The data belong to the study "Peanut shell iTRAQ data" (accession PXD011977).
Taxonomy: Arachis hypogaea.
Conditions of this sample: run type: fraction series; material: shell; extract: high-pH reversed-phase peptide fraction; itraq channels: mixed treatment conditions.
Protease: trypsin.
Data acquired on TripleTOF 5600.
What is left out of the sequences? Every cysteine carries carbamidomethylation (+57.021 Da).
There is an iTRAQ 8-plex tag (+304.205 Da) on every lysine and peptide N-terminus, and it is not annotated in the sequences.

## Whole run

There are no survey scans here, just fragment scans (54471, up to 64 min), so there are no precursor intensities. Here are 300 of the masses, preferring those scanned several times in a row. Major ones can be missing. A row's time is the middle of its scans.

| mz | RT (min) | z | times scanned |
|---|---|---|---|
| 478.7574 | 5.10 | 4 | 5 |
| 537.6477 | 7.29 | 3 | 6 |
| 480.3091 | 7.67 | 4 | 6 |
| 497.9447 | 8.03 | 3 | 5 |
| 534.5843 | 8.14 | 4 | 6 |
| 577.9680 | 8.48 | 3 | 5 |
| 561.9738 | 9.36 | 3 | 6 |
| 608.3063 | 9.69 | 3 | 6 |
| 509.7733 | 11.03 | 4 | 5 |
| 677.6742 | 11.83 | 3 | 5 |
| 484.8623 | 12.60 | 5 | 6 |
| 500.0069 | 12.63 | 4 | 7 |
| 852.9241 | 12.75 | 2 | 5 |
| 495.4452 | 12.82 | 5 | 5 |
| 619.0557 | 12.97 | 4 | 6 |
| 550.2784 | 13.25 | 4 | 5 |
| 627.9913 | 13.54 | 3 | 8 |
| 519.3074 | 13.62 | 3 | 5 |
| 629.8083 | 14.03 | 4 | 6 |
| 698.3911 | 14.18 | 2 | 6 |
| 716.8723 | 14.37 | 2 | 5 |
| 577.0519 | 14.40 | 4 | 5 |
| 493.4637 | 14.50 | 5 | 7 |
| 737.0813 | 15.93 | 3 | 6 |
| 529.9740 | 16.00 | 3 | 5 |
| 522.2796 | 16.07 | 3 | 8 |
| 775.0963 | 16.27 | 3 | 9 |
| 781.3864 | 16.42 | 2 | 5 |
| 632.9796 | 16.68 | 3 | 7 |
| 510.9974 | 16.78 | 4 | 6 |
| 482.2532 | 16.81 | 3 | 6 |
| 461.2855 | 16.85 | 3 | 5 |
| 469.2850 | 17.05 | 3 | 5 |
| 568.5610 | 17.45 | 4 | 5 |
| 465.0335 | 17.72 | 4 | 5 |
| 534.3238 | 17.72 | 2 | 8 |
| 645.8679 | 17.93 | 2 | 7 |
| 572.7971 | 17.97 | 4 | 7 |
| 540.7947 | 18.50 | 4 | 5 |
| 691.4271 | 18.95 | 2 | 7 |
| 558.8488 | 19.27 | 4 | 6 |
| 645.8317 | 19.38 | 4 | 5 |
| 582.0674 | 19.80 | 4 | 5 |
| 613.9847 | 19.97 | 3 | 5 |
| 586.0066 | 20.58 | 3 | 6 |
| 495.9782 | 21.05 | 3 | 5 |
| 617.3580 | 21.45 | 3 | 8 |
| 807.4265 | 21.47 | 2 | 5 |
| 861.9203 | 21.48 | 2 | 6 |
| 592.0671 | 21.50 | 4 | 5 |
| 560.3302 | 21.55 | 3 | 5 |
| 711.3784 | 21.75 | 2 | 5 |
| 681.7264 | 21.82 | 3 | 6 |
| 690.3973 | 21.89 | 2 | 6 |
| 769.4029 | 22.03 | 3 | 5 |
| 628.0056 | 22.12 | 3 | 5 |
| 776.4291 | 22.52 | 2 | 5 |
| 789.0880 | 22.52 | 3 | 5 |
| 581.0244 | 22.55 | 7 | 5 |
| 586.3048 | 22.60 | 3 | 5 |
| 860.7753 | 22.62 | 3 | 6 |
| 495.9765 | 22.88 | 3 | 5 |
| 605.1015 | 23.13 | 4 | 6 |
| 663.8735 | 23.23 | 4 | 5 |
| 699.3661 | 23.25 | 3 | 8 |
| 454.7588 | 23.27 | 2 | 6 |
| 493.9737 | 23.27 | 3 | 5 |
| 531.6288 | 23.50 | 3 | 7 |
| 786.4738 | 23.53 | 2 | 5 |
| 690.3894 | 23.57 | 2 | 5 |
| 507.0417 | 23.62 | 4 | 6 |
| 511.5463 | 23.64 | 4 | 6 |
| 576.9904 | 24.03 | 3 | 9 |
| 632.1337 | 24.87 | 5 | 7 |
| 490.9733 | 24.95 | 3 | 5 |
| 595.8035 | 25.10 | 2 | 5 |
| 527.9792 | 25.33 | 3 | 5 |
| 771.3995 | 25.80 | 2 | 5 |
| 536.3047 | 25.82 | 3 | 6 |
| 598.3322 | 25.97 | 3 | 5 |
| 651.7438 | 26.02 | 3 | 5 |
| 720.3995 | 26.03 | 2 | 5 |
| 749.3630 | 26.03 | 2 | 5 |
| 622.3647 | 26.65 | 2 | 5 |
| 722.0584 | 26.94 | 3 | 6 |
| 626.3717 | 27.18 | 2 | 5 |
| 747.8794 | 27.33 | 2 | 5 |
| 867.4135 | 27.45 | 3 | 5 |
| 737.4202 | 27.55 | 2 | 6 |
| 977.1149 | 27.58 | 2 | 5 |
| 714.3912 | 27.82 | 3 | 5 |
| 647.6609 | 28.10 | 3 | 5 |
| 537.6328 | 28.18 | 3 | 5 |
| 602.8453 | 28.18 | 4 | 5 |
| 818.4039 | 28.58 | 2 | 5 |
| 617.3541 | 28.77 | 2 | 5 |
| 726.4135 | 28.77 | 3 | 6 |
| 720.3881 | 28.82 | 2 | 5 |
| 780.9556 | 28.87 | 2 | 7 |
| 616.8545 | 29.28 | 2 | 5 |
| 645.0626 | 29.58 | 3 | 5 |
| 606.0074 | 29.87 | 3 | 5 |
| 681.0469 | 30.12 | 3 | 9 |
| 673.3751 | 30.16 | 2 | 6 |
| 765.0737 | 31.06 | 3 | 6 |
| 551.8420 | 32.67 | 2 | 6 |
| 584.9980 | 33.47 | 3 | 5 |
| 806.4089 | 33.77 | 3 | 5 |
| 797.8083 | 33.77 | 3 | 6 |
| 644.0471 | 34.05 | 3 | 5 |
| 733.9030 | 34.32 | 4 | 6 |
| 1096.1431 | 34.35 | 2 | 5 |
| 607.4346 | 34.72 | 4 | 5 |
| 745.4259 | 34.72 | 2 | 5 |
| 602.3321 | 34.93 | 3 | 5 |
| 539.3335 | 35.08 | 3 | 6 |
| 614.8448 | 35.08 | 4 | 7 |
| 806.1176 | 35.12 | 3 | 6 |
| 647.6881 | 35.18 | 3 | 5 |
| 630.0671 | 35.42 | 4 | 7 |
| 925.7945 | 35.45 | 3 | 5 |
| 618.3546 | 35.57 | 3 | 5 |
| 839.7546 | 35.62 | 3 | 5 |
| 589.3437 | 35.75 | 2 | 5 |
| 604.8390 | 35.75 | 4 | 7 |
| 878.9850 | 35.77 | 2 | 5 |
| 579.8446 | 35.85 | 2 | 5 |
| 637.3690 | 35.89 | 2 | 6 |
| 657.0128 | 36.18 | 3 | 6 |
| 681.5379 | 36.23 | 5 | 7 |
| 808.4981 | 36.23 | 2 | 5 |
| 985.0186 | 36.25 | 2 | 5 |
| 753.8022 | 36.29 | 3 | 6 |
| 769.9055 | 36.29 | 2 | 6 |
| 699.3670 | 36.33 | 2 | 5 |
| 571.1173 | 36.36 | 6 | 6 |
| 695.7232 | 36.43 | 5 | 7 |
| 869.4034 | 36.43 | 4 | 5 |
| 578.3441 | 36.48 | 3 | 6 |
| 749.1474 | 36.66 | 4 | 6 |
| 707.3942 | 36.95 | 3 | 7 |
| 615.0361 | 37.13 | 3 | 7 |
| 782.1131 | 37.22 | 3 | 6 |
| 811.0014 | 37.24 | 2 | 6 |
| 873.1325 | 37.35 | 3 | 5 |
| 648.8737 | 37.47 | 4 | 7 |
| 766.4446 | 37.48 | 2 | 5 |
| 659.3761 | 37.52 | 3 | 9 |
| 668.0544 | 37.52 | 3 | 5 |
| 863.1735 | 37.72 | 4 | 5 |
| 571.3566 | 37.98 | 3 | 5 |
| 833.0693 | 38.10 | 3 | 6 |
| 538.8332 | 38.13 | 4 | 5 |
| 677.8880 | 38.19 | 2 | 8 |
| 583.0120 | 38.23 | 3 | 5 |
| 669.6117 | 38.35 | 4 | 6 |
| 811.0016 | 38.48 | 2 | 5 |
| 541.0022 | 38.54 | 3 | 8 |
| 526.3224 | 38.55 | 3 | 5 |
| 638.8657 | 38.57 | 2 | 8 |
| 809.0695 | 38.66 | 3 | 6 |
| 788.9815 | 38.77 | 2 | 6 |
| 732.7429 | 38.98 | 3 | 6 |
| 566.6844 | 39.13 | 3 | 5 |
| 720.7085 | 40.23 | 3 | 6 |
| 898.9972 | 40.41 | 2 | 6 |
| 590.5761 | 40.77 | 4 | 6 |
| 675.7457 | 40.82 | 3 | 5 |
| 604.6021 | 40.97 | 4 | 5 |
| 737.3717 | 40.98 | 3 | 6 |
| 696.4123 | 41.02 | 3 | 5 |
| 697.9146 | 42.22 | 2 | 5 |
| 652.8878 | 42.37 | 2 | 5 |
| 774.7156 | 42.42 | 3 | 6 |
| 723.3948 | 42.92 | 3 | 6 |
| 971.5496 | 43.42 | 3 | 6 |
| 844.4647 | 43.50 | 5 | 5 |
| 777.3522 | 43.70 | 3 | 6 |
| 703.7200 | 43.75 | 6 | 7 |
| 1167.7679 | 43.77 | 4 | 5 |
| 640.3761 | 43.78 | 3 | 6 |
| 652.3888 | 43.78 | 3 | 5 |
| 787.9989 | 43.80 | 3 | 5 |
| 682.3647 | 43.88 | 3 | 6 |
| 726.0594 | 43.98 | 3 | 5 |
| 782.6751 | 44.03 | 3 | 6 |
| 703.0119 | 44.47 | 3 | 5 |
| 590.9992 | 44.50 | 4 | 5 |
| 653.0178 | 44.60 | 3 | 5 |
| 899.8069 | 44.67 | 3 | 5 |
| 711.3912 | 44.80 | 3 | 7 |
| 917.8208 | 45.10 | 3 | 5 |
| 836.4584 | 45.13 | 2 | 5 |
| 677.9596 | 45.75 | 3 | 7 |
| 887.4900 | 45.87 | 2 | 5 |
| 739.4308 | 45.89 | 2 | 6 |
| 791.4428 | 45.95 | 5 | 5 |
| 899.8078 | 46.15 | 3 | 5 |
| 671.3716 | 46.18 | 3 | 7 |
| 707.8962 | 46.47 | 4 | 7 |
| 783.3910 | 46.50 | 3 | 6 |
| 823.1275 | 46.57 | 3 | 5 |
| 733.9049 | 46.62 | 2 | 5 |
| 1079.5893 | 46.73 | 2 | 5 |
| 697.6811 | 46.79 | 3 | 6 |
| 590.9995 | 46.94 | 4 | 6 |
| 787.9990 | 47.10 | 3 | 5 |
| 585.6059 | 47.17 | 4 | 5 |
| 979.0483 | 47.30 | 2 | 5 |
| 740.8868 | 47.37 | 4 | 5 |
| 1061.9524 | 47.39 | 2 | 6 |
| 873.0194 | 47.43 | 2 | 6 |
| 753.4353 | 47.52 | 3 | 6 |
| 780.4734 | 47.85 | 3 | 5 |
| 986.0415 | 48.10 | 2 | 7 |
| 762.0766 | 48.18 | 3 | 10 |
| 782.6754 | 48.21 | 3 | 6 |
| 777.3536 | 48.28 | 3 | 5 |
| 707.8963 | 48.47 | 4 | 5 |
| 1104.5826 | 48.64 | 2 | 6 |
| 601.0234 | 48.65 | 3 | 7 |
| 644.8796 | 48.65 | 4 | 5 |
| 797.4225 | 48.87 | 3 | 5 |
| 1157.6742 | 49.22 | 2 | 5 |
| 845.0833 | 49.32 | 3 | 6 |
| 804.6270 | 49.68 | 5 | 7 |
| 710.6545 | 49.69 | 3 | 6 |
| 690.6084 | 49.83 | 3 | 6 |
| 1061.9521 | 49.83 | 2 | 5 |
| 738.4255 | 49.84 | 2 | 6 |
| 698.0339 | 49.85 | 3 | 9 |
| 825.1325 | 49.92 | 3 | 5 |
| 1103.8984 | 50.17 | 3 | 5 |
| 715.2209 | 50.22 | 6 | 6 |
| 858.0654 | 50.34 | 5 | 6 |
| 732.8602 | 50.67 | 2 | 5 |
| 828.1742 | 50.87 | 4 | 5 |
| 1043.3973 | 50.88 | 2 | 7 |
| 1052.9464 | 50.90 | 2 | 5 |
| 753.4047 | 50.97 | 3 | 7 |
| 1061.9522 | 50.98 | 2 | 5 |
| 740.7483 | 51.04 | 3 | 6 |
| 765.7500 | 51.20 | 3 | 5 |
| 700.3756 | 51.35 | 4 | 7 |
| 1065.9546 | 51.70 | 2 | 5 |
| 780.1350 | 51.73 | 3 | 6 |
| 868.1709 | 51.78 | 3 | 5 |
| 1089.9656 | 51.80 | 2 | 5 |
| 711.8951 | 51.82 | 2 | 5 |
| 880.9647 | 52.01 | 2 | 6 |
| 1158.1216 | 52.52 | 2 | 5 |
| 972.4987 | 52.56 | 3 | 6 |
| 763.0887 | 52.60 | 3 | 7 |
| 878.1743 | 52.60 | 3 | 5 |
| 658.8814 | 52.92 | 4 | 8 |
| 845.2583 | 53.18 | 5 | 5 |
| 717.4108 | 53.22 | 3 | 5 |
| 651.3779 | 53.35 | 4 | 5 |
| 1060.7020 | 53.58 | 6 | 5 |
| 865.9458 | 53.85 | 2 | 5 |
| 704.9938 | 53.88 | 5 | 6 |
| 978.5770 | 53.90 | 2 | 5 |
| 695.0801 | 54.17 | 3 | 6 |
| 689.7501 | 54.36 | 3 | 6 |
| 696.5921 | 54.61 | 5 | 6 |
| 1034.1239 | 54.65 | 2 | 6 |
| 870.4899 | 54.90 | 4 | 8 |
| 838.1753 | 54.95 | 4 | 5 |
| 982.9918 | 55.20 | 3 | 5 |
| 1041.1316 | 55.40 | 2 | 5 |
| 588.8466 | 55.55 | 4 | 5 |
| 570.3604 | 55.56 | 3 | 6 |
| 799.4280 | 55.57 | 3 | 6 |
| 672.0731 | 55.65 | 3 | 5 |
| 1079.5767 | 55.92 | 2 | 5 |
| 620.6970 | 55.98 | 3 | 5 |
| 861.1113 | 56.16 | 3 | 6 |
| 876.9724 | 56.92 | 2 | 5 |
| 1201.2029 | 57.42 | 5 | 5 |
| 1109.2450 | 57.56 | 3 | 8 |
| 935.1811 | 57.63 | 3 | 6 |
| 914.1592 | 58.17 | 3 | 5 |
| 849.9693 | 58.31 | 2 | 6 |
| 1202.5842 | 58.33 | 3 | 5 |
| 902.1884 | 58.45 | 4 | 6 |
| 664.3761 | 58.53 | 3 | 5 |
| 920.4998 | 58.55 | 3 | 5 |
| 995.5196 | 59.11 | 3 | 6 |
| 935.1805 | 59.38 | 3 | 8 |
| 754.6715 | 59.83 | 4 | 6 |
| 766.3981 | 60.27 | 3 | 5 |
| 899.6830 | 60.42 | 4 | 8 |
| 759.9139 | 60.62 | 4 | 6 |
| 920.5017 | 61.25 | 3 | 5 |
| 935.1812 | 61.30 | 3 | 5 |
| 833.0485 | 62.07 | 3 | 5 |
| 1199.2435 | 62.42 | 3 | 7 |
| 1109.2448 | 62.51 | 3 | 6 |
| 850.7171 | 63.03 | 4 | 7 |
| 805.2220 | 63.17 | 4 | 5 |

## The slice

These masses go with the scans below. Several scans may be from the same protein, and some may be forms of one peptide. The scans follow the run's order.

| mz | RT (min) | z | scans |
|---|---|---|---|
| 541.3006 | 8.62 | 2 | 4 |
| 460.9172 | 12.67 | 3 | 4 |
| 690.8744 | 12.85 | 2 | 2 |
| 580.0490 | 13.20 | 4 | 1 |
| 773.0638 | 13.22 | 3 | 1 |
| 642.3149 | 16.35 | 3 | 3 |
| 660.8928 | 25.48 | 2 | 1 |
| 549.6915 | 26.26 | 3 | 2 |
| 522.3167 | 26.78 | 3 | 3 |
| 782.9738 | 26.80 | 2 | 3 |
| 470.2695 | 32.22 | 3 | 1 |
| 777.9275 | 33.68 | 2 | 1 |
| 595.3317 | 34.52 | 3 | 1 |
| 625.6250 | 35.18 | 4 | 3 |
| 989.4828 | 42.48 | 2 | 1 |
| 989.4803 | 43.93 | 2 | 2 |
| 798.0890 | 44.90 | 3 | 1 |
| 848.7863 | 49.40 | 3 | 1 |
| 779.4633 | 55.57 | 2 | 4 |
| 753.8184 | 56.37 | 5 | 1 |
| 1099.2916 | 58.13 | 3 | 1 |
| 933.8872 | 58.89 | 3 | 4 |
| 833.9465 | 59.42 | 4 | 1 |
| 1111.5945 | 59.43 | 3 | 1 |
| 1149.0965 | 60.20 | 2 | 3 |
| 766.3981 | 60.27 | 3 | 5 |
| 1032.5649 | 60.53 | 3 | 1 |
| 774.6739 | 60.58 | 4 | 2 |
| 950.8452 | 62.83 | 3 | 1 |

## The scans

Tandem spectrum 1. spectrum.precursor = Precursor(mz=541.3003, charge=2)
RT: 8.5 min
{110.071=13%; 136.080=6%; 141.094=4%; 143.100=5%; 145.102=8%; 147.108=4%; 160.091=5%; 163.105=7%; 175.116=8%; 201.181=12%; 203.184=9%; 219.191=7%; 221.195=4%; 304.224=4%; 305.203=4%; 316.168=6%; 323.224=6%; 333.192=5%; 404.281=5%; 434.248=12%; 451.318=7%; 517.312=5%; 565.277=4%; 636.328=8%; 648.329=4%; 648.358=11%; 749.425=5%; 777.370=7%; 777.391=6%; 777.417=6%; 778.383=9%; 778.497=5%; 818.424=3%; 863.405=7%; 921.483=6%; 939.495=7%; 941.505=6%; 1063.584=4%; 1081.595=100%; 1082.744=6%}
Explained peaks: y1 +R 175.116 | y3 +SA 333.192 | y5 +AI 517.312 | y6 +M 648.358 | b1 +E 434.248 | b3 +MA 636.328 | b4 +I 749.425 | y3-NH3 316.168 | b5-H2O 818.424
Best candidate: EMAISAR, 70%
Source protein: Delta-1-pyrroline-5-carboxylate synthase (Ahy_B04g072623, A0A444ZNE3), if the peptide is right

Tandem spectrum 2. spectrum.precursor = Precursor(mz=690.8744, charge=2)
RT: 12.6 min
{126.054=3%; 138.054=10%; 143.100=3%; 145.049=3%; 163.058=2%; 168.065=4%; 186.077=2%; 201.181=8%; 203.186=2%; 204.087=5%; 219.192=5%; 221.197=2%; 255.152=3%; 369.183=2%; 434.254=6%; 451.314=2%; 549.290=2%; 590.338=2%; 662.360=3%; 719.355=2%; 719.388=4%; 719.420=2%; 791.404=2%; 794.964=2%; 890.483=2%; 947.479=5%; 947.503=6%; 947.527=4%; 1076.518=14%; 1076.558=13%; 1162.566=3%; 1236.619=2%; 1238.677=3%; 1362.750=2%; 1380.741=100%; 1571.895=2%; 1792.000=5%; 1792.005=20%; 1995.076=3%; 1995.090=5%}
Explained peaks: y6 662.360 | y7 +E 791.404 | y8 +V 890.483 | y9 +G 947.503 | b1 +E 434.254 | b3 +GV 590.338 | b4 +E 719.388 | y4-NH3 369.183 | precursor 1380.741
Best candidate: EGVELYGGPR, 90%
Source protein: Delta-1-pyrroline-5-carboxylate synthase (Ahy_B04g072623, A0A444ZNE3)

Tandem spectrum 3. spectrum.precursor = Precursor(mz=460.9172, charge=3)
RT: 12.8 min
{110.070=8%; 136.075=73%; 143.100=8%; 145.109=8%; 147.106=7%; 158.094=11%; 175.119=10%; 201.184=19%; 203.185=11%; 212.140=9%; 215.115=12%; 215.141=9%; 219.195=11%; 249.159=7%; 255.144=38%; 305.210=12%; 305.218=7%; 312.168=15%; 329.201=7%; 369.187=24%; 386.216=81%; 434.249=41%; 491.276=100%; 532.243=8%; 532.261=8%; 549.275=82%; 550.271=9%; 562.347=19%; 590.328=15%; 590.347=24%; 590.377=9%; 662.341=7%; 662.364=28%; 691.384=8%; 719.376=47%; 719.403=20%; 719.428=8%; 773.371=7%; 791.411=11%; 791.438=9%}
The same neutral mass as scan 2, in a different charge state and at about the same time. The peaks in common include scan 2's b1, b3, b4, y6 and y7.
Explained peaks: y1 +R 175.119 | y4 +GGP 386.216 | y5 +Y 549.275 | y6 +L 662.364 | y7 +E 791.411 | b1 +E 434.249 | b2 +G 491.276 | b3 +V 590.347 | b4 +E 719.376 | y1-NH3 158.094 | y2-NH3 255.144 | y3-NH3 312.168 | y4-NH3 369.187 | y5-NH3 532.243 | a3 562.347 | immonium Y 136.075
Best candidate: EGVELYGGPR, 99%
Source protein: Delta-1-pyrroline-5-carboxylate synthase (Ahy_B04g072623, A0A444ZNE3)

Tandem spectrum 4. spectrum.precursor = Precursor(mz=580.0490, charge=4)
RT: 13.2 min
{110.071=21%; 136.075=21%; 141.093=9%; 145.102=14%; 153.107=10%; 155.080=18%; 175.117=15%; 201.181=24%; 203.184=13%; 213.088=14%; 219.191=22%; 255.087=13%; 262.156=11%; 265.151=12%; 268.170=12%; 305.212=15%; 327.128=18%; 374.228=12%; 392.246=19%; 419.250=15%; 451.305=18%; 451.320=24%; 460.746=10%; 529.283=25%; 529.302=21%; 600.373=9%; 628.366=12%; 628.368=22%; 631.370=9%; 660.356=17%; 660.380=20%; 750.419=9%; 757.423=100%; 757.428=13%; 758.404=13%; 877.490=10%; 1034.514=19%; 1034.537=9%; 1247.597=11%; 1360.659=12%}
Explained peaks: y1 +R 175.117 | y6 660.356 | y7 +P 757.423 | b1 +S 392.246 | b2 +H 529.302 | b2^2 265.151 | b3 +V 628.368 | b5^2 +YE 460.746 | b6 +N 1034.514 | b9 +PDN 1360.659 | a3 600.373 | internal PG 155.080 | internal PD 213.088 | internal NPD 327.128 | immonium H 110.071 | immonium Y 136.075 | whole tag 305.212
Best candidate: SHVYENPDNVTPGIVESR, 99%
Source protein: AB hydrolase-1 domain-containing protein (Ahy_B01g056895, A0A445AZS7)

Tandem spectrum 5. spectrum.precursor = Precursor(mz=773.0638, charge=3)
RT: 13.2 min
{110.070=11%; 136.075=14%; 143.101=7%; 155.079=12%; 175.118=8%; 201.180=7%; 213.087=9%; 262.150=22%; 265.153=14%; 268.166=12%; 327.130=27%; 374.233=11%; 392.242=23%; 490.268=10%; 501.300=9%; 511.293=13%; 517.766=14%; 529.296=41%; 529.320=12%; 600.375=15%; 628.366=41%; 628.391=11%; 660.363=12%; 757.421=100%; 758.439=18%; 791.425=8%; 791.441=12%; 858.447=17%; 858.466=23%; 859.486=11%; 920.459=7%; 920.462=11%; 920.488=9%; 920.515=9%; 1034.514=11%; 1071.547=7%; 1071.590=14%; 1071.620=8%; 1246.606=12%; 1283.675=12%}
The same neutral mass as scan 4, at another charge and at about the same time. The peaks in common include that scan's b1, b2, b2^2, b3, b6, y1, y6 and y7.
Explained peaks: y1 +R 175.118 | y2 +S 262.150 | y4 +VE 490.268 | y6 +GI 660.363 | y7 +P 757.421 | y8 +T 858.466 | y10 +NV 1071.590 | y12 +PD 1283.675 | b1 +S 392.242 | b2 +H 529.296 | b2^2 265.153 | b3 +V 628.366 | b4 +Y 791.441 | b5 +E 920.488 | b6 +N 1034.514 | b6^2 517.766 | b8 +PD 1246.606 | b2-H2O 511.293 | a2 501.300 | a3 600.375 | internal PG 155.079 | internal PD 213.087 | internal PGI 268.166 | internal NPD 327.130 | immonium H 110.070 | immonium Y 136.075
Best candidate: SHVYENPDNVTPGIVESR, 99%
Source protein: AB hydrolase-1 domain-containing protein (Ahy_B01g056895, A0A445AZS7)

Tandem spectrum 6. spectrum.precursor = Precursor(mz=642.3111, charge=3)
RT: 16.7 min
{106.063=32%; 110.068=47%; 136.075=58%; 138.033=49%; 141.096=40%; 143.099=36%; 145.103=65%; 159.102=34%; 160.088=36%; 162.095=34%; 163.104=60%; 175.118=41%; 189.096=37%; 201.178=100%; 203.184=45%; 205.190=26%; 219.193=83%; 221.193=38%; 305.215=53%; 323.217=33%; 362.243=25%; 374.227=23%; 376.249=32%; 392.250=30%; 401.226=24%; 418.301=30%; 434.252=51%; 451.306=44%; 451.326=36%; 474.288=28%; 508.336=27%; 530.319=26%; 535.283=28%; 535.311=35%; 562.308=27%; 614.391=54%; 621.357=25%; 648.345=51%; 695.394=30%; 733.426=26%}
Explained peaks: no assignments
Best candidate: unassigned

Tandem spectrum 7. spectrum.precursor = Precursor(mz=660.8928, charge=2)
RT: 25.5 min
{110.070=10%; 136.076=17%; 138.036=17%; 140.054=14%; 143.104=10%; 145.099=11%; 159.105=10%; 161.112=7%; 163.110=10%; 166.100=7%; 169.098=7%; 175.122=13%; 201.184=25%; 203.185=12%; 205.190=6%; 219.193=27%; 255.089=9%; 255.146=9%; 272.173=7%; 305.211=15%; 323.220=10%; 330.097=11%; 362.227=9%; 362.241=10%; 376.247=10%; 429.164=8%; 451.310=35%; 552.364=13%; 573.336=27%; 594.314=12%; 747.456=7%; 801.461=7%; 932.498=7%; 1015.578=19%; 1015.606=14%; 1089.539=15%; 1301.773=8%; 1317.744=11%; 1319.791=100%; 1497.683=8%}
Explained peaks: y1 +R 175.122 | y2 +P 272.173 | y5 +TLS 573.336 | y7 +LD 801.461 | b4 747.456 | y2-NH3 255.146 | precursor 1319.791
Best candidate: TLLDTLSPR isolated at M+1, 75%
Source protein: C2 domain-containing protein (Ahy_A03g015848, A0A445E1M6), if the peptide is right

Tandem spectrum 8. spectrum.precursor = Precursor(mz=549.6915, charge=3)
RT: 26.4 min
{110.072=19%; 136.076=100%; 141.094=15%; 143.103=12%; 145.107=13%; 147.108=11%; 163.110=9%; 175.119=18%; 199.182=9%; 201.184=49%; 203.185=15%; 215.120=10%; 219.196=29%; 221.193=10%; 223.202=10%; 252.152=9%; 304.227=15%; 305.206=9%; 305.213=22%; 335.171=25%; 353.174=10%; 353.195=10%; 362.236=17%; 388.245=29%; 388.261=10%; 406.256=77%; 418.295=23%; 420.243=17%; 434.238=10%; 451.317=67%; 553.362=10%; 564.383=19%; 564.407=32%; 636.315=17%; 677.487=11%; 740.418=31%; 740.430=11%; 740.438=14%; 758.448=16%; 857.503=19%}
Explained peaks: y1 +K 451.317 | y2 +L 564.407 | y3 +L 677.487 | b1 +T 406.256 | b5 758.448 | b6 +V 857.503 | b5-H2O 740.430 | whole tag 305.213
Best candidate: TPPASVLLLK, 99%
Source protein: Large ribosomal subunit protein uL11c (Ahy_B04g069011, A0A444ZBE5)

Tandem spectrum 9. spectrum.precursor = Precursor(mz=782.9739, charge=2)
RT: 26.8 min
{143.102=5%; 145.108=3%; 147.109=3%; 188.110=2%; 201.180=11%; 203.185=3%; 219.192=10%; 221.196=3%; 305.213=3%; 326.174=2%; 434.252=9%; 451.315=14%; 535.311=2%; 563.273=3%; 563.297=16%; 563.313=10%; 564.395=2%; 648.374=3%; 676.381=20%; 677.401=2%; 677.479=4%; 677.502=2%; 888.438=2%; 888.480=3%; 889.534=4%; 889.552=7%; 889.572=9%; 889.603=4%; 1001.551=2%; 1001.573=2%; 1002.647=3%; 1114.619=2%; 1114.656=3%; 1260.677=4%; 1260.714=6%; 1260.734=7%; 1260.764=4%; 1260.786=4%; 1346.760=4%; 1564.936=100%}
Explained peaks: y1 +K 451.315 | y2 +L 564.395 | y3 +L 677.479 | y5 +PD 889.572 | y6 +I 1002.647 | b1 +E 434.252 | b2 +E 563.297 | b3 +I 676.381 | b6 +PDL 1001.551 | b7 +L 1114.619 | y7-NH3 1114.656 | a2 535.311 | a3 648.374 | precursor 1564.936 | whole tag 305.213
Best candidate: EEIPDLLK, 99%
Source protein: Delta-1-pyrroline-5-carboxylate synthase (Ahy_B04g072623, A0A444ZNE3)

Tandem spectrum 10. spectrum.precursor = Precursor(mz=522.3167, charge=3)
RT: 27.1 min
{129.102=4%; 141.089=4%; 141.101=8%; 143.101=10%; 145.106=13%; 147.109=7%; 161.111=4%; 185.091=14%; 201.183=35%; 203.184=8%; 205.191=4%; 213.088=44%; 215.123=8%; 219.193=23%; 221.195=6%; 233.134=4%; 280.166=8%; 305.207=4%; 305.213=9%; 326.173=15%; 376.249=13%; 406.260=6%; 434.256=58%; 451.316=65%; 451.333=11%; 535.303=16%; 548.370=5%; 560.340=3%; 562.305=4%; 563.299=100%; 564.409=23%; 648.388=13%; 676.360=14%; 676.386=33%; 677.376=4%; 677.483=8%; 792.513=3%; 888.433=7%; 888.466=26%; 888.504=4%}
Same neutral mass as scan 9, in a different charge state and at about the same time. Recurring here: scan 9's b1, b2, b3, y1, y2 and y3.
Explained peaks: y1 +K 451.316 | y2 +L 564.409 | y3 +L 677.483 | y4 +D 792.513 | b1 +E 434.256 | b2 +E 563.299 | b3 +I 676.386 | b5 +PD 888.466 | a1 406.260 | a2 535.303 | a3 648.388 | internal PD-CO 185.091 | internal PD 213.088 | internal IPD 326.173 | whole tag 305.213
Best candidate: EEIPDLLK, 99%
Source protein: Delta-1-pyrroline-5-carboxylate synthase (Ahy_B04g072623, A0A444ZNE3)

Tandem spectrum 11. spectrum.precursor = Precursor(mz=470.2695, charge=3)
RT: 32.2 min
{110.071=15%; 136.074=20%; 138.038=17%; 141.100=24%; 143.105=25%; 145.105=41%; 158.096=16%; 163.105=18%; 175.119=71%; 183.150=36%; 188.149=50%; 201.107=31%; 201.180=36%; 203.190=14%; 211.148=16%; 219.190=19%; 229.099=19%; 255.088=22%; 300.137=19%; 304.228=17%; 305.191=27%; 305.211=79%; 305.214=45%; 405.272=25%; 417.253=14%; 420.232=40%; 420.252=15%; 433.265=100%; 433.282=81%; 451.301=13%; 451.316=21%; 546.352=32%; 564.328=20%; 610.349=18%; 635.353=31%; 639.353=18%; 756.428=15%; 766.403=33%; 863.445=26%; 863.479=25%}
Explained peaks: y1 +R 175.119 | y3 +LE 417.253 | y5 +AF 635.353 | y6 +M 766.403 | y7 +P 863.445 | b1 +Q 433.265 | b2 +I 546.352 | b4-H2O 756.428 | a1 405.272 | internal PMA 300.137 | whole tag 305.214
Best candidate: QIPMAFLER, 99%
Source protein: Vesicle-associated membrane protein (Ahy_A02g007507, A0A445ECH1)

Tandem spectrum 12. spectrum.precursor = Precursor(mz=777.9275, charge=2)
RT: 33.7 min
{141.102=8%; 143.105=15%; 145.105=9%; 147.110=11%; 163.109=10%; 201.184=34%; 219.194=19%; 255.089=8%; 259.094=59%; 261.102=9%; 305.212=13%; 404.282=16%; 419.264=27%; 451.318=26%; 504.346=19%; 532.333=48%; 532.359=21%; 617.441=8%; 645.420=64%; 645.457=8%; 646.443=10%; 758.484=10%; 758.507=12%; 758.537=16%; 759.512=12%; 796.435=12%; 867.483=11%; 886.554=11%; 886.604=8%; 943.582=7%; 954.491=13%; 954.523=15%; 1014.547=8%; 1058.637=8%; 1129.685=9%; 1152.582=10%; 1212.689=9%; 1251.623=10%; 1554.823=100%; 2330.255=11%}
Explained peaks: no assignments
Best candidate: no confident match

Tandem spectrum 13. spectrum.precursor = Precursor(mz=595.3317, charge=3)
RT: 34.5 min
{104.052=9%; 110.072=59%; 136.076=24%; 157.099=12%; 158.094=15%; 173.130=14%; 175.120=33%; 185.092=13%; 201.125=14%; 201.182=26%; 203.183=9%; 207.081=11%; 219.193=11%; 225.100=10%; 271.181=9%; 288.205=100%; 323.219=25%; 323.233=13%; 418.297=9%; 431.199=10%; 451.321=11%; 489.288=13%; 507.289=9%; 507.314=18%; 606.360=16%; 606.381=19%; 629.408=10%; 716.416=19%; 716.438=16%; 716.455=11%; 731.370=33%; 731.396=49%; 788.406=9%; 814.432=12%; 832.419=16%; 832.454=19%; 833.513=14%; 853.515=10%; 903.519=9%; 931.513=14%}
Explained peaks: y1 +R 175.120 | y2 +L 288.205 | y5 +LLD 629.408 | y6 +S 716.438 | b4 731.396 | b5 +T 832.454 | b6 +V 931.513 | y1-NH3 158.094 | y2-NH3 271.181 | b5-H2O 814.432 | a6 903.519 | internal LS-CO 173.130 | internal LS 201.125 | internal HS 225.100 | immonium H 110.072
Best candidate: Q(-nh3)LSDTVHSLLDLR, 70%
Source protein: Delta-1-pyrroline-5-carboxylate synthase (Ahy_B04g072623, A0A444ZNE3), if the peptide is right

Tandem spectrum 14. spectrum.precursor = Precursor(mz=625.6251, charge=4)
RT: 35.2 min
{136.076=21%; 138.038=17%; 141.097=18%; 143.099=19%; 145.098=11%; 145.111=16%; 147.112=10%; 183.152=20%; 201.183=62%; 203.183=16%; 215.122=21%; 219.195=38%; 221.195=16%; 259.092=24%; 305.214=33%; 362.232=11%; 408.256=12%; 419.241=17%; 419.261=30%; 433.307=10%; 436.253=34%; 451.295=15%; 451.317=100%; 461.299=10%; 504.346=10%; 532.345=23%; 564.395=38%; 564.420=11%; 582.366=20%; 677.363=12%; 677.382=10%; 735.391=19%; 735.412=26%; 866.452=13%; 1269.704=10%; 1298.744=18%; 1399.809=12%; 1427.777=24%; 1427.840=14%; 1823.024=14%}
Explained peaks: y1 +K 451.317 | y2 +L 564.395 | b1 +M 436.253 | b4 +LAD 735.391 | b5 +M 866.452 | b6 +K 1298.744 | b7 +E 1427.777 | b11 1823.024 | y1-H2O 433.307 | a1 408.256 | whole tag 305.214
Best candidate: MLADMKEPIGQILK, 99%
Source protein: Delta-1-pyrroline-5-carboxylate synthase (Ahy_B04g072623, A0A444ZNE3)

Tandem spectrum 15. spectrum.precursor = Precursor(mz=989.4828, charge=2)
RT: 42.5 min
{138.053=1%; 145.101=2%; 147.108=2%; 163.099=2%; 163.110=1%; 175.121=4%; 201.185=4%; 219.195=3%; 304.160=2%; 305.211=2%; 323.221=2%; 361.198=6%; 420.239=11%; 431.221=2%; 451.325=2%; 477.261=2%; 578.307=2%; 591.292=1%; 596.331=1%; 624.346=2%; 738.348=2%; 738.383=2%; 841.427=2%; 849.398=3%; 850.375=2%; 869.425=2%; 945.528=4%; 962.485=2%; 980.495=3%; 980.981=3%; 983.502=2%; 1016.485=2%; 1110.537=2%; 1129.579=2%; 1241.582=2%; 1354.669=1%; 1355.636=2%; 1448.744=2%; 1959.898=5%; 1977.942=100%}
Explained peaks: y1 +R 175.121 | y2 +W 361.198 | y4 +TE 591.292 | y7 +GNS 849.398 | y8 +L 962.485 | b1 +N(deam) 420.239 | b2 +G 477.261 | b3 +F 624.346 | b4 +N 738.383 | b5 +M 869.425 | b6 +F 1016.485 | b7 +L 1129.579 | a3 596.331 | a5 841.427 | precursor-H2O^2 980.495 | precursor-NH3^2 980.981
Best candidate: N(deam)GFNMFLGNSTEWR, 99%
Source protein: Delta-1-pyrroline-5-carboxylate synthase (Ahy_B04g072623, A0A444ZNE3)

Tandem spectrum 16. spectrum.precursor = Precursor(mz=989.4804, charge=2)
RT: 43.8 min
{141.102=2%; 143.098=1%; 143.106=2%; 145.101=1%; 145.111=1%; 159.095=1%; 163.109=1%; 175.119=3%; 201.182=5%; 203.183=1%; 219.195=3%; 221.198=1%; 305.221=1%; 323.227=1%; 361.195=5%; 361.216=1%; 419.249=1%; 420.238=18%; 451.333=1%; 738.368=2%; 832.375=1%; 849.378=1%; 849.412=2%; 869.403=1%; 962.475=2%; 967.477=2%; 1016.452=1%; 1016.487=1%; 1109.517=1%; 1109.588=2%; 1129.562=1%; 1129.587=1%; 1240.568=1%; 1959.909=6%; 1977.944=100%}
The same precursor as scan 15. Recurring here: that scan's b1, b4, b6, b7, y1, y2 and y8.
Explained peaks: y1 +R 175.119 | y2 +W 361.195 | y7 849.378 | y8 +L 962.475 | y9 +F 1109.517 | y10 +M 1240.568 | b1 +N(deam) 420.238 | b4 +GFN 738.368 | b5 +M 869.403 | b6 +F 1016.487 | b7 +L 1129.562 | precursor 1977.944
Best candidate: N(deam)GFNMFLGNSTEWR, 98%
Source protein: Delta-1-pyrroline-5-carboxylate synthase (Ahy_B04g072623, A0A444ZNE3)

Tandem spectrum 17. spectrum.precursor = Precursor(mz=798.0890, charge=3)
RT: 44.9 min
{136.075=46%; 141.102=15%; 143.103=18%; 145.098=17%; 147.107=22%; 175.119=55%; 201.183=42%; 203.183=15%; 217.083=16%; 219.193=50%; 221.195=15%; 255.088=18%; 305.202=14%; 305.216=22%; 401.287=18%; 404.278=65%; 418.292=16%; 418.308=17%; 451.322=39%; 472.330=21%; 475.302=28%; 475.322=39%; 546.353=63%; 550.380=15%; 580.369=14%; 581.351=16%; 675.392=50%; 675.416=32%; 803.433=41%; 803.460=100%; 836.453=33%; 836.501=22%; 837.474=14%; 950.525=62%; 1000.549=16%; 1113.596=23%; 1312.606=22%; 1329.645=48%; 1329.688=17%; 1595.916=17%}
Explained peaks: y1 +R 175.119 | y3 +IL 401.287 | y4 +A 472.330 | y7 +SNY 836.453 | y11 1329.645 | b1 +V 404.278 | b2 +A 475.322 | b3 +A 546.353 | b4 +E 675.392 | b5 +Q 803.460 | b6 +F 950.525 | y11-NH3 1312.606 | internal SE 217.083 | immonium Y 136.075
Best candidate: VAAEQFISENYSNYAILR, 99%
Source protein: RmlD-like substrate binding domain-containing protein (Ahy_A02g009404, A0A445EGW3)

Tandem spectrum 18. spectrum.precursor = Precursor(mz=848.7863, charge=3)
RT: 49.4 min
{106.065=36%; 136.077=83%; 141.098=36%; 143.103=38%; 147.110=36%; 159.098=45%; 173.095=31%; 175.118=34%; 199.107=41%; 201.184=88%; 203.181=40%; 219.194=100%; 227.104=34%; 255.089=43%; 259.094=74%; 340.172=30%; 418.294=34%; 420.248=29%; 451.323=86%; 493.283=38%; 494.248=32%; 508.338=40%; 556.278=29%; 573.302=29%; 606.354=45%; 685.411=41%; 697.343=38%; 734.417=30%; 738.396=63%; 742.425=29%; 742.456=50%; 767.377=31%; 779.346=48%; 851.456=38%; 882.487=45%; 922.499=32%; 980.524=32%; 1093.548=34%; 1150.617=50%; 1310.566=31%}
Explained peaks: y1 +K 451.323 | y3 +AY 685.411 | y4 +G 742.425 | b2 +GM 493.283 | b3 +I 606.354 | b4 +Q 734.417 | b7 +DML 1093.548 | immonium Y 136.077
Best candidate: GMIQDMLGNEFYVGAYK, 40%
Source protein: Mini-chromosome maintenance complex-binding protein (Ahy_B10g104134, A0A444X4S4), if the peptide is right

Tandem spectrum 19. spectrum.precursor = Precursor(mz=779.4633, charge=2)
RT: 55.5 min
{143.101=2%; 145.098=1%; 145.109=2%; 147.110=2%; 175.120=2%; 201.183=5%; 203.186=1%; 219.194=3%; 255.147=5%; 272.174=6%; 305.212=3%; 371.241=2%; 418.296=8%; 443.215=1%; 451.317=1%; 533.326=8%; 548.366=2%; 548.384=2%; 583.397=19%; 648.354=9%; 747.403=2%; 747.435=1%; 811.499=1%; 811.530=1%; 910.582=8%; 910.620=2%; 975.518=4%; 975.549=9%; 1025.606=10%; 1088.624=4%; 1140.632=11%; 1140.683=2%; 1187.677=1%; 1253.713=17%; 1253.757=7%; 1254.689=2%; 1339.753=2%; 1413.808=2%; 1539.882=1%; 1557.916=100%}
Explained peaks: y1 +R 175.120 | y2 +P 272.174 | y3 +V 371.241 | y5 +LV 583.397 | y7 +ID 811.499 | y8 +V 910.582 | y9 +D 1025.606 | y10 +D 1140.632 | b1 +L 418.296 | b2 +D 533.326 | b3 +D 648.354 | b6 +VID 975.518 | b7 +L 1088.624 | b8 +V 1187.677 | y2-NH3 255.147 | precursor 1557.916 | internal DDVI 443.215 | whole tag 305.212
Best candidate: LDDVIDLVVPR, 99%
Source protein: Delta-1-pyrroline-5-carboxylate synthase (Ahy_B04g072623, A0A444ZNE3)

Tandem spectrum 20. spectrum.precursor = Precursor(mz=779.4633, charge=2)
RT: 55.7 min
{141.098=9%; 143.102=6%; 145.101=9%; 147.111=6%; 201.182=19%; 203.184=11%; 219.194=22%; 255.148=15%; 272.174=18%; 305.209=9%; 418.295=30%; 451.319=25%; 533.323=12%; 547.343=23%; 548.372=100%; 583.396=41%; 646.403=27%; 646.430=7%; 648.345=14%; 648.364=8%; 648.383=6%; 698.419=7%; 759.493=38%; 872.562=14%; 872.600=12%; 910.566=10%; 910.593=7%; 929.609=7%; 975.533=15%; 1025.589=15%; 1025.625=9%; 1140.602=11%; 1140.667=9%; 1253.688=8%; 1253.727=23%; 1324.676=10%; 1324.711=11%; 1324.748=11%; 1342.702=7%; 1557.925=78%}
The same precursor as scan 19 and at about the same time. Shared peaks include that scan's b1, b2, b3, b6, y2, y5, y8 and y9.
Explained peaks: y2 +PR 272.174 | y5 +LVV 583.396 | y6 +D 698.419 | y8 +VI 910.566 | y9 +D 1025.589 | b1 +L 418.295 | b2 +D 533.323 | b3 +D 648.345 | b6 +VID 975.533 | y2-NH3 255.148
Best candidate: LDDVIDLVVPR, 99%
Source protein: Delta-1-pyrroline-5-carboxylate synthase (Ahy_B04g072623, A0A444ZNE3)

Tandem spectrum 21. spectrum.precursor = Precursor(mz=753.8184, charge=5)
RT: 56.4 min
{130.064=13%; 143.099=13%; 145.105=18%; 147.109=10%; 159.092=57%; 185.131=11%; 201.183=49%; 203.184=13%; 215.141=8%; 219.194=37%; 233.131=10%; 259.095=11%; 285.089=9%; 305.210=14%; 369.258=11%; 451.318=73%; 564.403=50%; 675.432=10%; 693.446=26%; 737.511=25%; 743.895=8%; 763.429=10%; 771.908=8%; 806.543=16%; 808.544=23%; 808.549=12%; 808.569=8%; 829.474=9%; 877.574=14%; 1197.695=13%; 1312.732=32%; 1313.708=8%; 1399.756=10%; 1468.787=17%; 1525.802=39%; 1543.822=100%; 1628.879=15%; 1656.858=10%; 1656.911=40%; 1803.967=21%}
Explained peaks: y1 +K 451.318 | y2 +L 564.403 | y3 +E 693.446 | y5 +AL 877.574 | b1 +K 737.511 | b1^2 369.258 | b2 +A 808.549 | b5 +PYE 1197.695 | b6 +D 1312.732 | b7 +S 1399.756 | b8^2 +S 743.895 | b9 +G 1543.822 | b10 +I 1656.911 | b11 +F 1803.967 | y3-H2O 675.432 | b8-H2O 1468.787 | b9-H2O 1525.802 | immonium W 159.092 | whole tag 305.210
Best candidate: KAPYEDSSGIFWDNDSLAGLLALELK, 99%
Source protein: Delta-1-pyrroline-5-carboxylate synthase (Ahy_B04g072623, A0A444ZNE3)

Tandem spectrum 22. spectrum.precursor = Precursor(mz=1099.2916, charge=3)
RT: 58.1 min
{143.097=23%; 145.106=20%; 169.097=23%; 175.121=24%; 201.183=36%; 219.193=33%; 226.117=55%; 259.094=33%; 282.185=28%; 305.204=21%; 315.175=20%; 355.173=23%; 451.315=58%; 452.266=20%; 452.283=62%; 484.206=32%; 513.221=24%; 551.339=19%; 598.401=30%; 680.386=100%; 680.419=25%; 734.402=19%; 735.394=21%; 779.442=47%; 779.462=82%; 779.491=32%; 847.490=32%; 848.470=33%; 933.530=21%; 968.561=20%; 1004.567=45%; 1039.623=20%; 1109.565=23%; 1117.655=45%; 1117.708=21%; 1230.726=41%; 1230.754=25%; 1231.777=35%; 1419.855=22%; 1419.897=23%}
Explained peaks: y1 +K 451.315 | y5 968.561 | y6 +A 1039.623 | y10 1419.855 | b1 +F 452.283 | b2 +V 551.339 | b3 +E 680.386 | b4 +V 779.462 | b6 +PG 933.530 | b7 +A 1004.567 | b8 +L 1117.655 | b9 +L 1230.726 | y12-H2O^2 847.490 | internal PA 169.097 | internal PQ 226.117 | internal EE 259.094
Best candidate: FVEVPGALLPQEEYPAIVAQELFK, 99%
Source protein: AB hydrolase-1 domain-containing protein (Ahy_B01g056895, A0A445AZS7)

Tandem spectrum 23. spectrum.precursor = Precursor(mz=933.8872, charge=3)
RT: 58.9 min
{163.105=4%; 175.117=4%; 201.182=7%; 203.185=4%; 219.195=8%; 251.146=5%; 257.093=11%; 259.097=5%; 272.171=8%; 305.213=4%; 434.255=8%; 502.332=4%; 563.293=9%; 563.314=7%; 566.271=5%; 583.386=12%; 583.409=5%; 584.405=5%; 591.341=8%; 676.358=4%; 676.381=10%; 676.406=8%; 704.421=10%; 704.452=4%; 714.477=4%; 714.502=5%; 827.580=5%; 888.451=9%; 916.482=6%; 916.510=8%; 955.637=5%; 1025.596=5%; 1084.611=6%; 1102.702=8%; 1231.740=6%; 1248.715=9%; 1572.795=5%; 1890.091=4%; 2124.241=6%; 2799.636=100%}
Relative to scan 9, the neutral mass is about 1234.71 Da heavier. The peaks in common include scan 9's b1, b2 and b3. Moved by the same mass: scan 9's y5 to 2124.241 (y16 here).
Explained peaks: y1 +R 175.117 | y2 +P 272.171 | y5 +LVV 583.386 | y9 1025.596 | y16 2124.241 | b1 +E 434.255 | b2 +E 563.293 | b3 +I 676.381 | b5 +PD 888.451 | b11 1890.091 | whole tag 305.213
Best candidate: EEIPDLLKLDDVIDLVVPR, 99%
Source protein: Delta-1-pyrroline-5-carboxylate synthase (Ahy_B04g072623, A0A444ZNE3)

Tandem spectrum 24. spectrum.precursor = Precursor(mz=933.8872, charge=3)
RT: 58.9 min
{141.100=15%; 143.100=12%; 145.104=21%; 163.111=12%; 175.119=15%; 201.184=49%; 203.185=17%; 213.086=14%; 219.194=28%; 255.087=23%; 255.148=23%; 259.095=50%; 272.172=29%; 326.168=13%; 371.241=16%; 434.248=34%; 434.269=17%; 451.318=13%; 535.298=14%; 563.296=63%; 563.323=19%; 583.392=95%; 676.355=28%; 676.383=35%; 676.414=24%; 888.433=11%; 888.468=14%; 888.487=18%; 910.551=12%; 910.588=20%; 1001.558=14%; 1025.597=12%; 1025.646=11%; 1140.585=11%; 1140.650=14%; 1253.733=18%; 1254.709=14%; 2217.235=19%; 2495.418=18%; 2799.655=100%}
The same precursor as scan 23 and at about the same time. Shared peaks include scan 23's b1, b2, b3, b5, y1, y2, y5 and y9.
Explained peaks: y1 +R 175.119 | y2 +P 272.172 | y3 +V 371.241 | y5 +LV 583.392 | y8 +VID 910.588 | y9 +D 1025.597 | y11 +LD 1253.733 | b1 +E 434.248 | b2 +E 563.296 | b3 +I 676.383 | b5 +PD 888.468 | b6 +L 1001.558 | b14 2217.235 | y2-NH3 255.148 | a2 535.298 | internal PD 213.086 | internal IPD 326.168
Best candidate: EEIPDLLKLDDVIDLVVPR, 99%
Source protein: Delta-1-pyrroline-5-carboxylate synthase (Ahy_B04g072623, A0A444ZNE3)

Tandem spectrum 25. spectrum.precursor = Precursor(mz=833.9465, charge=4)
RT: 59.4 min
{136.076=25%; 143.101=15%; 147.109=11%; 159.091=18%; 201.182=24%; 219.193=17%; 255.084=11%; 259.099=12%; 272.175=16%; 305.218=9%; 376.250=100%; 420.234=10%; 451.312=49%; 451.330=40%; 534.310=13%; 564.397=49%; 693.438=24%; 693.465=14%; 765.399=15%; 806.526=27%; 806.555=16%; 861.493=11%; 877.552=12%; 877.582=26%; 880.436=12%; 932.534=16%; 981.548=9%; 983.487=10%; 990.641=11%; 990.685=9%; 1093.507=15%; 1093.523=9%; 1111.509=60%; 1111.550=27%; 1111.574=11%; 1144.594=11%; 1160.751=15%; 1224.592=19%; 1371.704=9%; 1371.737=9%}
Against scan 21, this peptide measures about 432.30 Da lighter. The peaks in common include that scan's y1, y2 and y3. Shifted by that mass: that scan's b2 to 376.250 (b1 here), b5 to 765.399 (b4 here), b6 to 880.436 (b5 here), b9 to 1111.509 (b8 here), b10 to 1224.592 (b9 here).
Explained peaks: y1 +K 451.312 | y2 +L 564.397 | y3 +E 693.438 | y4 +L 806.526 | y5 +A 877.552 | y6 +L 990.641 | y8 +GL 1160.751 | y15^2 981.548 | b1 +A 376.250 | b4 +PYE 765.399 | b5 +D 880.436 | b8 +SSG 1111.509 | b9 +I 1224.592 | b8-H2O 1093.507 | precursor^3 1111.574 | immonium Y 136.076 | immonium W 159.091
Best candidate: APYEDSSGIFWDNDSLAGLLALELK, 99%
Source protein: Delta-1-pyrroline-5-carboxylate synthase (Ahy_B04g072623, A0A444ZNE3)

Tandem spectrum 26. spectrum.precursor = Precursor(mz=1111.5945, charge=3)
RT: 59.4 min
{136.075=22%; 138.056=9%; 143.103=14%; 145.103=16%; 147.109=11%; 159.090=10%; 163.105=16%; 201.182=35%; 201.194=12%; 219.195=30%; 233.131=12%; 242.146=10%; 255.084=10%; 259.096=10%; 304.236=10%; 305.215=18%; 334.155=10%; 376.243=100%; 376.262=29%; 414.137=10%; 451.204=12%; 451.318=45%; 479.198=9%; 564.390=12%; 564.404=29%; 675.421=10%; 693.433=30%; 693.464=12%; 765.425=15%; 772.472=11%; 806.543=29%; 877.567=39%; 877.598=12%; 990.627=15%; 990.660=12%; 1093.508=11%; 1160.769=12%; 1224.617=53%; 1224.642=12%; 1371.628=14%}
The same neutral mass as scan 25, at another charge and at about the same time. The peaks in common include scan 25's b9, y1, y2, y3, y4, y5, y6 and y8.
Explained peaks: y1 +K 451.318 | y2 +L 564.404 | y3 +E 693.433 | y4 +L 806.543 | y5 +A 877.567 | y6 +L 990.660 | y8 +GL 1160.769 | b1 +A 376.243 | b9 1224.617 | b8-H2O 1093.508 | internal FW 334.155 | immonium Y 136.075 | immonium W 159.090 | whole tag 305.215
Best candidate: APYEDSSGIFWDNDSLAGLLALELK, 90%
Source protein: Delta-1-pyrroline-5-carboxylate synthase (Ahy_B04g072623, A0A444ZNE3)

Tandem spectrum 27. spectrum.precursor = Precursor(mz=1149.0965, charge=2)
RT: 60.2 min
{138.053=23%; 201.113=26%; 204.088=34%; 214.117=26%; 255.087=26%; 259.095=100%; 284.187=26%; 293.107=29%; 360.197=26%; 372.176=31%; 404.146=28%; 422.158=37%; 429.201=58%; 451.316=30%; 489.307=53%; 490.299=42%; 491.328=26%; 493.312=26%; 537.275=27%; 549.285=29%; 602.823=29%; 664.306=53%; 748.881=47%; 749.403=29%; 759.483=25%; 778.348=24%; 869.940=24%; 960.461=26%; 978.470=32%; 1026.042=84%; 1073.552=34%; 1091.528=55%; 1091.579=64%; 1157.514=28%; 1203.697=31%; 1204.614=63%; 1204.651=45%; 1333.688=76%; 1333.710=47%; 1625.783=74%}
Explained peaks: b2 +ED 549.285 | b3 +N(deam) 664.306 | b4 +N 778.348 | b6 +LS 978.470 | b8 +LI 1204.651 | b9 +E 1333.688 | b11 +YE 1625.783 | b6-H2O 960.461 | b7-H2O 1073.552 | internal EYE-H2O 404.146 | internal EYE 422.158
Best candidate: EDN(deam)NLSLIEYELVNVVE, 90%
Source protein: Single-stranded DNA binding protein Ssb-like OB fold domain-containing protein (Ahy_A03g011090, A0A445DPJ7)

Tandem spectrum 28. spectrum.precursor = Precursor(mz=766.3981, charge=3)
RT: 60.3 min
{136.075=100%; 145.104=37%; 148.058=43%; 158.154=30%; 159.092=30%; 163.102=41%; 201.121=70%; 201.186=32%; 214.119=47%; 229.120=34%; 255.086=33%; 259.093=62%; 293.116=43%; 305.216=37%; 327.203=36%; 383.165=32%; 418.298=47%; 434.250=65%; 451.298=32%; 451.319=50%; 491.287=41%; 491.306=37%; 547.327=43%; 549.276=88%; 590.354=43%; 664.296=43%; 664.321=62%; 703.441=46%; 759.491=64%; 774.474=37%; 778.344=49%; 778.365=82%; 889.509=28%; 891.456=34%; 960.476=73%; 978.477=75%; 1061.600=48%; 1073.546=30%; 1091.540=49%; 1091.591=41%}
The same neutral mass as scan 27, at another charge and at about the same time. The peaks in common include that scan's b2, b3 and b4.
Explained peaks: y1 +E 148.058 | b1 +E 434.250 | b2 +D 549.276 | b3 +N(deam) 664.296 | b4 +N 778.344 | b7 +LSL 1091.540 | immonium Y 136.075
Best candidate: EDN(deam)NLSLIEYELVNVVE, 85%
Source protein: Single-stranded DNA binding protein Ssb-like OB fold domain-containing protein (Ahy_A03g011090, A0A445DPJ7)

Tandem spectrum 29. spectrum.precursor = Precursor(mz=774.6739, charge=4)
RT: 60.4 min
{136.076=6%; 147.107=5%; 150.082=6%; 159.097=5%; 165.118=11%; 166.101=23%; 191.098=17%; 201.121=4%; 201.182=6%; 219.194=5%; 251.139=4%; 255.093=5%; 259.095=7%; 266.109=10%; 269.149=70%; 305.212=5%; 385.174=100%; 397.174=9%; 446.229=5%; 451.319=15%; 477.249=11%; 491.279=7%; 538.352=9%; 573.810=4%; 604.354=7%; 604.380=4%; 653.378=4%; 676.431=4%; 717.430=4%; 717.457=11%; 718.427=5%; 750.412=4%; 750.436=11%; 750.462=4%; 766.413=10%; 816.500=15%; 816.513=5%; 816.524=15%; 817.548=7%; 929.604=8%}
Explained peaks: y1 +K 451.319 | y2 +S 538.352 | y3 +N(deam) 653.378 | y4 +P 750.436 | y8^2 573.810 | b2 +AD 491.279 | b3 +L 604.354 | b4 +L 717.457 | b5 +V 816.513 | b6 +L 929.604 | immonium Y 136.076 | whole tag 305.212
Best candidate: ADLLVLLSDVEGLYSGPPSDPN(deam)SK, 90%
Source protein: Delta-1-pyrroline-5-carboxylate synthase (Ahy_B04g072623, A0A444ZNE3)

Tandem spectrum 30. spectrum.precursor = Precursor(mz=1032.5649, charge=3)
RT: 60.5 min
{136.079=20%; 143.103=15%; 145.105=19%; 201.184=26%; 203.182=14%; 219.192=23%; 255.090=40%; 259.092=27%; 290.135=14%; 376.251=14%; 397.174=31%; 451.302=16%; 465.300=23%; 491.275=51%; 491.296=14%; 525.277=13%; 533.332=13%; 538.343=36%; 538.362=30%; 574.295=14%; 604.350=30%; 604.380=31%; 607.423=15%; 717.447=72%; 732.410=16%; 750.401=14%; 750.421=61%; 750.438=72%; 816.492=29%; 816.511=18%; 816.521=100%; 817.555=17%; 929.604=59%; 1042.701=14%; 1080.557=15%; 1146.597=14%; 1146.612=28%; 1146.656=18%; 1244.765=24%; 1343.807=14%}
The same neutral mass as scan 29, at another charge and at about the same time. Shared peaks include that scan's b2, b3, b4, b5, b6, y2 and y4.
Explained peaks: y2 +SK 538.343 | y4 +PN(deam) 750.438 | y7^2 +PSD 525.277 | y8 +P 1146.597 | b1 +A 376.251 | b2 +D 491.275 | b3 +L 604.350 | b4 +L 717.447 | b5 +V 816.511 | b6 +L 929.604 | b7 +L 1042.701 | b10 +SDV 1343.807 | y4-H2O 732.410 | internal PPSD 397.174
Best candidate: ADLLVLLSDVEGLYSGPPSDPN(deam)SK, 98%
Source protein: Delta-1-pyrroline-5-carboxylate synthase (Ahy_B04g072623, A0A444ZNE3)

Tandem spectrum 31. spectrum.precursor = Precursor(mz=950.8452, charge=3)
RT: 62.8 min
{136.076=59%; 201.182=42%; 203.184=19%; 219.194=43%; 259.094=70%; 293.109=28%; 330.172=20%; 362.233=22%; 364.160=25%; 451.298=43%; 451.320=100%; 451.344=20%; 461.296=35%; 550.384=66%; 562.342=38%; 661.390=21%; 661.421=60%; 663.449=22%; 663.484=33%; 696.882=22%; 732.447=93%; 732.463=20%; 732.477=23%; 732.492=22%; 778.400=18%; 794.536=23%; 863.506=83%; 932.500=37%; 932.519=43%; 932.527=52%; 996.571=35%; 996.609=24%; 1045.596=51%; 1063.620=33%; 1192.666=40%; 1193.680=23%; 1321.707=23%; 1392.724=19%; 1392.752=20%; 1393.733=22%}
Explained peaks: y1 +K 451.320 | y2 +V 550.384 | y6 996.571 | b1 +G 362.233 | b2 +V 461.296 | b3 +T 562.342 | b4 +V 661.421 | b5 +A 732.463 | b6 +M 863.506 | b8 +SL 1063.620 | b9 +E 1192.666 | b10 +E 1321.707 | b11 +A 1392.724 | b7-H2O 932.519 | b8-H2O 1045.596 | internal EE 259.094 | immonium Y 136.076 | b9 13C 1193.680 | b11 13C 1393.733
Best candidate: GVTVAMSLEEAYEAVDSMLVK, 99%
Source protein: Phosphoribosylamine--glycine ligase (Ahy_A02g005670, A0A445E7J0)

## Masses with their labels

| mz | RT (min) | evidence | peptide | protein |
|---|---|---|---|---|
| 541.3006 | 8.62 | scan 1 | EMAISAR (uncertain) | Delta-1-pyrroline-5-carboxylate synthase (A0A444ZNE3), if the peptide is right |
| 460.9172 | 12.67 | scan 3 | EGVELYGGPR | Delta-1-pyrroline-5-carboxylate synthase (A0A444ZNE3) |
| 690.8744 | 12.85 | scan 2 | EGVELYGGPR | Delta-1-pyrroline-5-carboxylate synthase (A0A444ZNE3) |
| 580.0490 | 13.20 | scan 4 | SHVYENPDNVTPGIVESR | AB hydrolase-1 domain-containing protein (A0A445AZS7) |
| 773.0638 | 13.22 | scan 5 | SHVYENPDNVTPGIVESR | AB hydrolase-1 domain-containing protein (A0A445AZS7) |
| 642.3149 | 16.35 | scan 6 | unassigned | - |
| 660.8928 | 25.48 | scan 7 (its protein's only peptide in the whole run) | TLLDTLSPR isolated at M+1 (uncertain) | C2 domain-containing protein (A0A445E1M6), if the peptide is right (rests on one peptide) |
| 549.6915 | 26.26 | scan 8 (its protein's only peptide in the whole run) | TPPASVLLLK | Large ribosomal subunit protein uL11c (A0A444ZBE5) (rests on one peptide) |
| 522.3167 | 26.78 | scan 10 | EEIPDLLK | Delta-1-pyrroline-5-carboxylate synthase (A0A444ZNE3) |
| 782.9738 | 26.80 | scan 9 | EEIPDLLK | Delta-1-pyrroline-5-carboxylate synthase (A0A444ZNE3) |
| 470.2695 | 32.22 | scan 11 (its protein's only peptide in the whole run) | QIPMAFLER | Vesicle-associated membrane protein (A0A445ECH1) (rests on one peptide) |
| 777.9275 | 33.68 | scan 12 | unassigned | - |
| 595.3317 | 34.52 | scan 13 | Q(-nh3)LSDTVHSLLDLR (uncertain) | Delta-1-pyrroline-5-carboxylate synthase (A0A444ZNE3), if the peptide is right |
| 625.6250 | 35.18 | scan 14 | MLADMKEPIGQILK | Delta-1-pyrroline-5-carboxylate synthase (A0A444ZNE3) |
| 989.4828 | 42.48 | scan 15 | N(deam)GFNMFLGNSTEWR | Delta-1-pyrroline-5-carboxylate synthase (A0A444ZNE3) |
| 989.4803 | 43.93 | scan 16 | N(deam)GFNMFLGNSTEWR | Delta-1-pyrroline-5-carboxylate synthase (A0A444ZNE3) |
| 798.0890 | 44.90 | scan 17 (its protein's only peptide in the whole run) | VAAEQFISENYSNYAILR | RmlD-like substrate binding domain-containing protein (A0A445EGW3) (rests on one peptide) |
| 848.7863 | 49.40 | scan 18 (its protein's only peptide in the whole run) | GMIQDMLGNEFYVGAYK (only a guess) | Mini-chromosome maintenance complex-binding protein (A0A444X4S4), if the peptide is right (rests on one peptide) |
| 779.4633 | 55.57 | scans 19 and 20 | LDDVIDLVVPR | Delta-1-pyrroline-5-carboxylate synthase (A0A444ZNE3) |
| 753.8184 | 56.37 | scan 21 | KAPYEDSSGIFWDNDSLAGLLALELK | Delta-1-pyrroline-5-carboxylate synthase (A0A444ZNE3) |
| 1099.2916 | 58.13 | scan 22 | FVEVPGALLPQEEYPAIVAQELFK | AB hydrolase-1 domain-containing protein (A0A445AZS7) |
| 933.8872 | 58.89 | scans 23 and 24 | EEIPDLLKLDDVIDLVVPR | Delta-1-pyrroline-5-carboxylate synthase (A0A444ZNE3) |
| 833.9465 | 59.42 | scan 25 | APYEDSSGIFWDNDSLAGLLALELK | Delta-1-pyrroline-5-carboxylate synthase (A0A444ZNE3) |
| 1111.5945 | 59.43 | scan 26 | APYEDSSGIFWDNDSLAGLLALELK | Delta-1-pyrroline-5-carboxylate synthase (A0A444ZNE3) |
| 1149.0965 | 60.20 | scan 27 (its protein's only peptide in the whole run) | EDN(deam)NLSLIEYELVNVVE | Single-stranded DNA binding protein Ssb-like OB fold domain-containing protein (A0A445DPJ7) (rests on one peptide) |
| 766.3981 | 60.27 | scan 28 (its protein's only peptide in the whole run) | EDN(deam)NLSLIEYELVNVVE | Single-stranded DNA binding protein Ssb-like OB fold domain-containing protein (A0A445DPJ7) (rests on one peptide) |
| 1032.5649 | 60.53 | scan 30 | ADLLVLLSDVEGLYSGPPSDPN(deam)SK | Delta-1-pyrroline-5-carboxylate synthase (A0A444ZNE3) |
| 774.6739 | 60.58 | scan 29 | ADLLVLLSDVEGLYSGPPSDPN(deam)SK | Delta-1-pyrroline-5-carboxylate synthase (A0A444ZNE3) |
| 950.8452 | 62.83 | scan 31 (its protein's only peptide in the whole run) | GVTVAMSLEEAYEAVDSMLVK | Phosphoribosylamine--glycine ligase (A0A445E7J0) (rests on one peptide) |

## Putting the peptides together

- Scans 2, 3, 9, 10, 14, 15, 16, 19, 20, 21, 23, 24, 25, 26, 29 and 30: 9 peptides of Delta-1-pyrroline-5-carboxylate synthase (Ahy_B04g072623, A0A444ZNE3). These scans cover residues 7-20, 201-250, 413-426, 510-528 and 609-618 of its 755 residues. Scans 1 and 13 may belong here too.
- Scans 4, 5 and 22: 2 peptides of AB hydrolase-1 domain-containing protein (Ahy_B01g056895, A0A445AZS7). These scans cover residues 248-265 and 336-359 of its 369 residues.